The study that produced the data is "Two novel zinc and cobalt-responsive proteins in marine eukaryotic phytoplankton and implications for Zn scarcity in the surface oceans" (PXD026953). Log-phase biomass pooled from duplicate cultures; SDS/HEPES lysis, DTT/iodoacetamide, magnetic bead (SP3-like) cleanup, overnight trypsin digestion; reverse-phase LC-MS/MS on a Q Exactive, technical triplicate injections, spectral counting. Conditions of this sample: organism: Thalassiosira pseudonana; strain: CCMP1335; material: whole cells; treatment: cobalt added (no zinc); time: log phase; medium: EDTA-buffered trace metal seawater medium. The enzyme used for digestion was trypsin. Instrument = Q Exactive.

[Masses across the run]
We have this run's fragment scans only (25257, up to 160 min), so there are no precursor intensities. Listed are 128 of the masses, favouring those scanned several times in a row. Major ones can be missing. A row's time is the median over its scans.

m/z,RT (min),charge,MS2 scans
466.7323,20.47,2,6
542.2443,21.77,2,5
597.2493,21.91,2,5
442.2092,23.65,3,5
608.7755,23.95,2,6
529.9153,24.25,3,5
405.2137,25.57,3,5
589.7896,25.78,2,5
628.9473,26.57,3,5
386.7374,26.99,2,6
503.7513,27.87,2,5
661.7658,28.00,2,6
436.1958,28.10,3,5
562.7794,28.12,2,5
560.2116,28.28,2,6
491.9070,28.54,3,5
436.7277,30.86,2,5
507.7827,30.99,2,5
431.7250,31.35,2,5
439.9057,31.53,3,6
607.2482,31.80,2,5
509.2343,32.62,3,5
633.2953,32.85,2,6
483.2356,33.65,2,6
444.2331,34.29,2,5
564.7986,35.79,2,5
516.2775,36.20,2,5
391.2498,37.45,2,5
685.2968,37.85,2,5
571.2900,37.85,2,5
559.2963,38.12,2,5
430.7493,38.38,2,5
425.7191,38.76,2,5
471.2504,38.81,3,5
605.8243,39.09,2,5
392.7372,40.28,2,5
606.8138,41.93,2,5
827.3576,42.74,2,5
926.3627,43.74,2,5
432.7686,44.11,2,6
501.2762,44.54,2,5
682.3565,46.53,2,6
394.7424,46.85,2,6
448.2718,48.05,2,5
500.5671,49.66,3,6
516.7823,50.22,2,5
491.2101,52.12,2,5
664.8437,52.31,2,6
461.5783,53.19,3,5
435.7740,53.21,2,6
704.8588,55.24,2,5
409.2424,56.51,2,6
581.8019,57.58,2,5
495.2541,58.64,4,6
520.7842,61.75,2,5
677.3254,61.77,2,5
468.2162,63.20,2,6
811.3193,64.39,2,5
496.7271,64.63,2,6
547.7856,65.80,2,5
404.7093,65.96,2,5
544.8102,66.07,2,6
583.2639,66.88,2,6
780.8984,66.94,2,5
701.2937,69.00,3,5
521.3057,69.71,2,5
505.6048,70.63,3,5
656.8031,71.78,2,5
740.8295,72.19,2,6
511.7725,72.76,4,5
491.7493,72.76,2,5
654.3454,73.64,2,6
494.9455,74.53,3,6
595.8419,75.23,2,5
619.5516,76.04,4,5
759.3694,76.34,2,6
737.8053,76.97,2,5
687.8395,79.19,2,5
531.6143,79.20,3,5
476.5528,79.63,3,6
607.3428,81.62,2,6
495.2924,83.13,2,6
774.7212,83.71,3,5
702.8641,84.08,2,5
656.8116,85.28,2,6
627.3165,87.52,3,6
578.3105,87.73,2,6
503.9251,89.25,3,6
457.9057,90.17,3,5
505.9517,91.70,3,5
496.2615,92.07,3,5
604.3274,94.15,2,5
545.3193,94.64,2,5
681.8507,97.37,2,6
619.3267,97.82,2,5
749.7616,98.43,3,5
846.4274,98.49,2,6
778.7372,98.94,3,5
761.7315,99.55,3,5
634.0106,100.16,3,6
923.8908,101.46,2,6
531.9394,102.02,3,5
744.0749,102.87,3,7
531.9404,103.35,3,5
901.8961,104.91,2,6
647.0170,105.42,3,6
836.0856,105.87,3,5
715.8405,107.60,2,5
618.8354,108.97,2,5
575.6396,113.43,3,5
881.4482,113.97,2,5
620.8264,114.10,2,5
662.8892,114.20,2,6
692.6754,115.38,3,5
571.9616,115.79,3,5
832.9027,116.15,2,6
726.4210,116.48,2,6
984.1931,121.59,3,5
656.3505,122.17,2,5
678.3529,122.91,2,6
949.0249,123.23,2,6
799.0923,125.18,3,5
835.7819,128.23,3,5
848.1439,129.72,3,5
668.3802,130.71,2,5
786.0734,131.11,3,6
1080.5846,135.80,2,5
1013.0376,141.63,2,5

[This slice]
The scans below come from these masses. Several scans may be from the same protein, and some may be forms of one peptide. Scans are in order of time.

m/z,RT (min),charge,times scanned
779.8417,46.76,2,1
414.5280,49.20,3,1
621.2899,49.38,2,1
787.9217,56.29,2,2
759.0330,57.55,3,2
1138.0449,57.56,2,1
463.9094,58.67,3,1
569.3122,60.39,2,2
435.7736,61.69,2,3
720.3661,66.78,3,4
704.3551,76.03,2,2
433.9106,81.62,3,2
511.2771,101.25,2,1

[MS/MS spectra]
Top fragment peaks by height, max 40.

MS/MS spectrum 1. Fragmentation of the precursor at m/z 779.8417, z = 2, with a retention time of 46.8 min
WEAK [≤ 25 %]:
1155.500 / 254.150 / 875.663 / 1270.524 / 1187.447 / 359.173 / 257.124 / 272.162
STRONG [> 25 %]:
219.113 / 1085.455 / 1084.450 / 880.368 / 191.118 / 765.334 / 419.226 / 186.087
Best candidate: FAANAGFDSSGDGGTGK [0.90]
Labelled peaks: 419.226 [y5]; 765.334 [y9]; 880.368 [y10]; 1084.450 [y12]; 1155.500 [y13]; 219.113 [b2]; 191.118 [a2]; 186.087 [internal AN]; 257.124 [internal AAN]; 1085.455 [y12+i]

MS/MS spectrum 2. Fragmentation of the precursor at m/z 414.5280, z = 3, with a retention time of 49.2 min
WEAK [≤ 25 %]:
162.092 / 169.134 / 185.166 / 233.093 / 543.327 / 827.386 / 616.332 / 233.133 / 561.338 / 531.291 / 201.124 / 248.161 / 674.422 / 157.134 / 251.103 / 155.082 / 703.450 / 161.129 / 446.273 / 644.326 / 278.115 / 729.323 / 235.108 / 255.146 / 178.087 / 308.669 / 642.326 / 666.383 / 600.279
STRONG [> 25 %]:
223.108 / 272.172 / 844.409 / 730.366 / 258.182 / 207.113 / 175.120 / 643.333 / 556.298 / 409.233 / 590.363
Best candidate: FSYNSSFHPR [0.99]
Labelled peaks: 175.120 [y1]; 272.172 [y2]; 409.233 [y3]; 556.298 [y4]; 643.333 [y5]; 730.366 [y6]; 844.409 [y7]; 235.108 [b2]; 255.146 [y2-NH3]; 827.386 [y7-NH3]; 207.113 [a2]; 223.108 [internal SY-CO]; 233.093 [internal SY-H2O]; 251.103 [internal SY]; 278.115 [internal YN]

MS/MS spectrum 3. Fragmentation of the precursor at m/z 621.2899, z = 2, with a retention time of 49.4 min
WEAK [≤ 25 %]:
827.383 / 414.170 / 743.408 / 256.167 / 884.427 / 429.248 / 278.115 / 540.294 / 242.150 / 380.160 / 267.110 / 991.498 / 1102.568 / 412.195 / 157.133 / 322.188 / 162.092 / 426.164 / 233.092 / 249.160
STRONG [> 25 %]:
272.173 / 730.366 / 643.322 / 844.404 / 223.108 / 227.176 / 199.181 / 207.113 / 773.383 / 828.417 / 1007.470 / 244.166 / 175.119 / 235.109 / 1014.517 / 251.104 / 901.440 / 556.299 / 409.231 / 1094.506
Same neutral mass as scan 2, in a different charge state and at about the same time. Recurring here: scan 2's b2, y1, y2, y3, y4, y6 and y7.
Best candidate: FSYNSSFHPR [0.99]
Labelled peaks: 175.119 [y1]; 272.173 [y2]; 409.231 [y3]; 556.299 [y4]; 730.366 [y6]; 844.404 [y7]; 1007.470 [y8]; 1094.506 [y9]; 235.109 [b2]; 827.383 [y7-NH3]; 380.160 [b3-H2O]; 207.113 [a2]; 223.108 [internal SY-CO]; 233.092 [internal SY-H2O]; 251.104 [internal SY]; 278.115 [internal YN]

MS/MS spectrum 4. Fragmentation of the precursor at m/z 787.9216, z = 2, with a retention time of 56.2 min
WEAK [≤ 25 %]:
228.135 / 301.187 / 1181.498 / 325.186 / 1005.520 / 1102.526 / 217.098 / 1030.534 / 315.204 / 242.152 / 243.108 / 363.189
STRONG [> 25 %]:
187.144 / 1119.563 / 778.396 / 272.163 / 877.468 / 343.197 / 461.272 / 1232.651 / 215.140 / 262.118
Best candidate: TLGAINQVSTESQVK [0.99]
Labelled peaks: 461.272 [y4]; 778.396 [y7]; 877.468 [y8]; 1005.520 [y9]; 1119.563 [y10]; 1232.651 [y11]; 215.140 [b2]; 272.163 [b3]; 343.197 [b4]; 1102.526 [y10-NH3]; 325.186 [b4-H2O]; 187.144 [a2]; 315.204 [a4]; 228.135 [internal IN]; 242.152 [internal LGA]; 243.108 [internal NQ]

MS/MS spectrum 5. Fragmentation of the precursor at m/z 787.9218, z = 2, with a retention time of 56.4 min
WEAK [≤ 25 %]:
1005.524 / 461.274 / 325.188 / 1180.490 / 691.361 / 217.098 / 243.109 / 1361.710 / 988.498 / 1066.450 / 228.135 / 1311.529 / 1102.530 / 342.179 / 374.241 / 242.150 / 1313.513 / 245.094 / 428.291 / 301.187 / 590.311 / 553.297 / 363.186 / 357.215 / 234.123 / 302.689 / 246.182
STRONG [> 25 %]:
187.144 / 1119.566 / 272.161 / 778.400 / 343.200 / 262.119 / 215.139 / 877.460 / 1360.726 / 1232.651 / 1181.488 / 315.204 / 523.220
The same precursor as scan 4 and at about the same time. Recurring here: scan 4's b3, b4, y4, y7, y8, y9, y10 and y11.
Best candidate: TLGAINQVSTESQVK [0.99]
Labelled peaks: 246.182 [y2]; 374.241 [y3]; 461.274 [y4]; 590.311 [y5]; 691.361 [y6]; 778.400 [y7]; 877.460 [y8]; 1005.524 [y9]; 1119.566 [y10]; 1232.651 [y11]; 1360.726 [y13]; 215.139 [b2]; 272.161 [b3]; 343.200 [b4]; 357.215 [y3-NH3]; 988.498 [y9-NH3]; 1102.530 [y10-NH3]; 325.188 [b4-H2O]; 553.297 [b6-NH3]; 187.144 [a2]; 315.204 [a4]; 228.135 [internal IN]; 242.150 [internal LGA]; 243.109 [internal NQ]; 342.179 [internal NQV]

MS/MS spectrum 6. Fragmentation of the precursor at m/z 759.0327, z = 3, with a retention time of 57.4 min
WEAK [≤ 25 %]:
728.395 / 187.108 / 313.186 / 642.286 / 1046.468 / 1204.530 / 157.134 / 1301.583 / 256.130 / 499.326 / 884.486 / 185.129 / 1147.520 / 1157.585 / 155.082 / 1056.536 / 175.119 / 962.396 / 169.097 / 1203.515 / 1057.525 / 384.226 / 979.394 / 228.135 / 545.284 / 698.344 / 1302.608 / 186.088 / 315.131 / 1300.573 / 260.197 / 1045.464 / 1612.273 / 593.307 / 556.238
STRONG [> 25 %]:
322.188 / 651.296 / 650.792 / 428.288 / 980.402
Best candidate: ALQAEGQVSSM[Oxidation]TGDGVNDAPALK [0.99]
Labelled peaks: 260.197 [y2]; 428.288 [y4]; 499.326 [y5]; 728.395 [y7]; 884.486 [y9]; 1056.536 [y11]; 1157.585 [y12]; 185.129 [b2]; 313.186 [b3]; 384.226 [b4]; 698.344 [b7]; 157.134 [a2]; 315.131 [internal EGQ]

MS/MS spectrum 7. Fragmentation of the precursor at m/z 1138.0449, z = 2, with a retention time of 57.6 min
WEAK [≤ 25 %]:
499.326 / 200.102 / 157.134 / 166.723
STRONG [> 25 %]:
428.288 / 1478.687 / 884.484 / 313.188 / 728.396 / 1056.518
Same neutral mass as scan 6, at another charge and at about the same time. Recurring here: that scan's b3, y4, y5, y7 and y9.
Best candidate: ALQAEGQVSSM[Oxidation]TGDGVNDAPALK [0.90]
Labelled peaks: 428.288 [y4]; 499.326 [y5]; 728.396 [y7]; 884.484 [y9]; 1478.687 [y15]; 313.188 [b3]; 157.134 [a2]; 200.102 [internal QA]

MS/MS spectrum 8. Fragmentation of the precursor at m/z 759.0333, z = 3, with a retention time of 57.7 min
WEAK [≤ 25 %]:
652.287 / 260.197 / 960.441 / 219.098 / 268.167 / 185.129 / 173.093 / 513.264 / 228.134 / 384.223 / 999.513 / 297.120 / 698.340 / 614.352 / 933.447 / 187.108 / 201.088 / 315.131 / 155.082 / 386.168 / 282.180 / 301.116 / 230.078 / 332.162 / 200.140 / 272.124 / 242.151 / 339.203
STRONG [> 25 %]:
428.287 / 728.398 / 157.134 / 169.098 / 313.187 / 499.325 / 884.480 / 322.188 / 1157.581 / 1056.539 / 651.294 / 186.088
The same precursor as scan 6 and at about the same time. Recurring here: scan 6's b7, y2, y4, y5, y7, y9, y11 and y12.
Best candidate: ALQAEGQVSSM[Oxidation]TGDGVNDAPALK [0.99]
Labelled peaks: 260.197 [y2]; 428.287 [y4]; 499.325 [y5]; 614.352 [y6]; 728.398 [y7]; 884.480 [y9]; 999.513 [y10]; 1056.539 [y11]; 1157.581 [y12]; 185.129 [b2]; 313.187 [b3]; 384.223 [b4]; 513.264 [b5]; 698.340 [b7]; 157.134 [a2]; 169.098 [internal AP]; 173.093 [internal AE-CO]; 186.088 [internal GQ]; 187.108 [internal VS]; 200.140 [internal QV-CO]; 201.088 [internal AE]; 228.134 [internal QV]; 230.078 [internal ND]; 242.151 [internal LQ]; 272.124 [internal DGV]; 282.180 [internal PAL]; 297.120 [internal EGQ-H2O]; 301.116 [internal NDA]; 315.131 [internal EGQ]; 386.168 [internal QAEG]

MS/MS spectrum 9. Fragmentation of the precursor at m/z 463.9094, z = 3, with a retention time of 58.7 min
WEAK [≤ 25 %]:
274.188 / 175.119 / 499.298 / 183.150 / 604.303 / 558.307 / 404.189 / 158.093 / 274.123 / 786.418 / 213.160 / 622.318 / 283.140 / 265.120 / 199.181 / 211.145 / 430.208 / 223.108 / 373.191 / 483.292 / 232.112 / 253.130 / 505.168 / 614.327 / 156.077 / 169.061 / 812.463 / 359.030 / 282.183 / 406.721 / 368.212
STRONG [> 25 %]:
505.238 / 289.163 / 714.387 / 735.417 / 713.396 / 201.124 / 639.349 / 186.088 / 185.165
Best candidate: DIKPANFVTDGGR [0.99]
Labelled peaks: 175.119 [y1]; 289.163 [y3]; 404.189 [y4]; 505.238 [y5]; 604.303 [y6]; 639.349 [b6]; 786.418 [b7]; 158.093 [y1-NH3]; 622.318 [b6-NH3]; 201.124 [a2]; 186.088 [internal AN]; 283.140 [internal PAN]; 430.208 [internal PANF]

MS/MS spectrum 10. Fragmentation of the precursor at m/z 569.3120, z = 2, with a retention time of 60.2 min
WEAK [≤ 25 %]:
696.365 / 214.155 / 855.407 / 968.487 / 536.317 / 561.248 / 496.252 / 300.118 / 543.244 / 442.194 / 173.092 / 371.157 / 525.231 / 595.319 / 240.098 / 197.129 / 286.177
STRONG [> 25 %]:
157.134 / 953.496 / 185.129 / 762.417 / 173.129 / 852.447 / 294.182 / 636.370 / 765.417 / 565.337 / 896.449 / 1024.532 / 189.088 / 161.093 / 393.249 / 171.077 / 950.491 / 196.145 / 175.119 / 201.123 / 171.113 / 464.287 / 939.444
Best candidate: IATSEATAVFK [0.99]
Labelled peaks: 294.182 [y2]; 393.249 [y3]; 464.287 [y4]; 565.337 [y5]; 636.370 [y6]; 765.417 [y7]; 852.447 [y8]; 953.496 [y9]; 1024.532 [y10]; 185.129 [b2]; 286.177 [b3]; 157.134 [a2]; 161.093 [internal TS-CO]; 171.077 [internal TS-H2O]; 171.113 [internal AV]; 173.092 [internal AT]; 189.088 [internal TS]

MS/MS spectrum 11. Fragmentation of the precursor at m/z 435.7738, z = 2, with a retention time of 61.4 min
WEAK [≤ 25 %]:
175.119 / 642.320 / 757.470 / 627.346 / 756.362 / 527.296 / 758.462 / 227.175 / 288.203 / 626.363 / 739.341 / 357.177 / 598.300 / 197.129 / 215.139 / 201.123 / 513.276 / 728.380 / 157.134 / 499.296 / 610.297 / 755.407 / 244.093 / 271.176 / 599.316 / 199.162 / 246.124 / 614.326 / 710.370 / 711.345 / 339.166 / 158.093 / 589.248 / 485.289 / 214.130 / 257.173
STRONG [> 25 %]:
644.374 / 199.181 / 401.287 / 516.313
Best candidate: no confident match

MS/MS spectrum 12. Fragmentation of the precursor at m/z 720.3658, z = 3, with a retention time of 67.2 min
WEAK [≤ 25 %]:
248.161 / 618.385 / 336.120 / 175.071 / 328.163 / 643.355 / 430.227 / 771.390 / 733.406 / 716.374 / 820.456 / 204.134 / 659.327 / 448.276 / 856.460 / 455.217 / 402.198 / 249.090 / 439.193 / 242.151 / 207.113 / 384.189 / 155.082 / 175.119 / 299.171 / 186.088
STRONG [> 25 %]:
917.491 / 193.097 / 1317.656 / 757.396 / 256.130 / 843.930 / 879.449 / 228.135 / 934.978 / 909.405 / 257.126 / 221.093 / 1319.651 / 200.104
Best candidate: SSVQAGAQLGQEFVNGRPEGK [0.90]
Labelled peaks: 204.134 [y2]; 430.227 [y4]; 643.355 [y6]; 757.396 [y7]; 856.460 [y8]; 1317.656 [y12]; 659.327 [y12^2]; 843.930 [y16^2]; 879.449 [y17^2]; 175.071 [b2]; 402.198 [b4]; 771.390 [y14-NH3^2]; 256.130 [b3-H2O]; 384.189 [b4-H2O]; 186.088 [internal GQ]; 200.104 [internal QA]; 228.135 [internal VQ]; 242.151 [internal QL]; 257.126 [internal QAG]; 299.171 [internal VQA]; 328.163 [internal QAGA]

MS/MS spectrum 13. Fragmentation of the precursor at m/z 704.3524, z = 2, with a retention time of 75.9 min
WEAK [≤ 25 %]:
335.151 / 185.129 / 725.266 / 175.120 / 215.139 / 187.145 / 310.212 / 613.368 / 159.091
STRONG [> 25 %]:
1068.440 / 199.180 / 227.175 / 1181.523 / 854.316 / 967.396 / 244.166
Best candidate: ILITLEC[Carbamidomethyl]TEC[Carbamidomethyl]R [0.99]
Labelled peaks: 175.120 [y1]; 335.151 [y2]; 725.266 [y5]; 854.316 [y6]; 967.396 [y7]; 1068.440 [y8]; 1181.523 [y9]; 227.175 [b2]; 199.180 [a2]; 187.145 [internal IT-CO]; 215.139 [internal IT]

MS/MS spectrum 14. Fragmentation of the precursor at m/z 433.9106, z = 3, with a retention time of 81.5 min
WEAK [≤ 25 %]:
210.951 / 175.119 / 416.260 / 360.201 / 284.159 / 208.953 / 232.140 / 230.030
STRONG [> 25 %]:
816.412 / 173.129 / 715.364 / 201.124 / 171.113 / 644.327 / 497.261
Best candidate: GILSLTAFHQGR [0.99]
Labelled peaks: 175.119 [y1]; 232.140 [y2]; 360.201 [y3]; 497.261 [y4]; 644.327 [y5]; 715.364 [y6]; 816.412 [y7]; 171.113 [b2]; 173.129 [internal LS-CO]; 201.124 [internal LS]

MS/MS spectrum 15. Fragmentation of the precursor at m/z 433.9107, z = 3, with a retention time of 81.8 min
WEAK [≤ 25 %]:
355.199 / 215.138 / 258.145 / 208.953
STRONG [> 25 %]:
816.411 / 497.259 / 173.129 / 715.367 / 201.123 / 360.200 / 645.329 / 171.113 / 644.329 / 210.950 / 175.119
The same precursor as scan 14 and at about the same time. Recurring here: that scan's b2, y1, y3, y4, y5, y6 and y7.
Best candidate: GILSLTAFHQGR [0.99]
Labelled peaks: 175.119 [y1]; 360.200 [y3]; 497.259 [y4]; 644.329 [y5]; 715.367 [y6]; 816.411 [y7]; 171.113 [b2]; 173.129 [internal LS-CO]; 201.123 [internal LS]; 215.138 [internal LT]

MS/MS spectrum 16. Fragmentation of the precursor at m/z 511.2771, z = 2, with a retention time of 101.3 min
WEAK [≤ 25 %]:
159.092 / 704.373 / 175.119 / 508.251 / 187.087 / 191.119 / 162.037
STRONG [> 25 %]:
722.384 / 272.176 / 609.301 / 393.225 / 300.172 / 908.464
Best candidate: IWLTDAFR [0.99]
Labelled peaks: 175.119 [y1]; 393.225 [y3]; 508.251 [y4]; 609.301 [y5]; 722.384 [y6]; 908.464 [y7]; 300.172 [b2]; 704.373 [y6-H2O]; 272.176 [a2]; 159.092 [imm(W)]

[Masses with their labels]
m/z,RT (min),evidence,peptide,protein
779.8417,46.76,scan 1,FAANAGFDSSGDGGTGK,THH1/TOM1/TOM3 domain-containing protein (B8BY52)
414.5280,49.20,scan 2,FSYNSSFHPR,P-type sodium-transporting ATPase4 (B8C1L0)
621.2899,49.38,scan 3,FSYNSSFHPR,P-type sodium-transporting ATPase4 (B8C1L0)
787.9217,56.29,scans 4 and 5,TLGAINQVSTESQVK,THH1/TOM1/TOM3 domain-containing protein (B8BY52)
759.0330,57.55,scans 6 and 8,ALQAEGQVSSM[Oxidation]TGDGVNDAPALK,P-type sodium-transporting ATPase4 (B8C1L0)
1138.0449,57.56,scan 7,ALQAEGQVSSM[Oxidation]TGDGVNDAPALK,P-type sodium-transporting ATPase4 (B8C1L0)
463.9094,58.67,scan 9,DIKPANFVTDGGR,Casein kinase I (B8C149)
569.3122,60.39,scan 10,IATSEATAVFK,Mitochondrial carrier protein (B8BWD2)
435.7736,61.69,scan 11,unknown,-
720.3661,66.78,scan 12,SSVQAGAQLGQEFVNGRPEGK,P-type sodium-transporting ATPase4 (B8C1L0)
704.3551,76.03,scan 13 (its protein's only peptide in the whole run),ILITLEC[Carbamidomethyl]TEC[Carbamidomethyl]R,rpl33 (rests on one peptide)
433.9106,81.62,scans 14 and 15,GILSLTAFHQGR,Mitochondrial carrier protein (B8BWD2)
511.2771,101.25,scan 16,IWLTDAFR,Mitochondrial carrier protein (B8BWD2)

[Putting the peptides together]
- Scans 1, 4 and 5: 2 peptides of THH1/TOM1/TOM3 domain-containing protein (THAPSDRAFT_3564, B8BY52, Thalassiosira pseudonana). These scans cover residues 170-184 and 256-272 of its 300 residues.
- Scans 2, 3, 6, 7, 8 and 12: 3 peptides of P-type sodium-transporting ATPase4 (THAPSDRAFT_34487, B8C1L0, Thalassiosira pseudonana). These scans cover residues 543-563, 661-683 and 867-876 of its 941 residues.
- Scans 10, 14, 15 and 16: 3 peptides of Mitochondrial carrier protein (THAPSDRAFT_3932, B8BWD2, Thalassiosira pseudonana). These scans cover residues 62-72 and 279-298 of its 313 residues.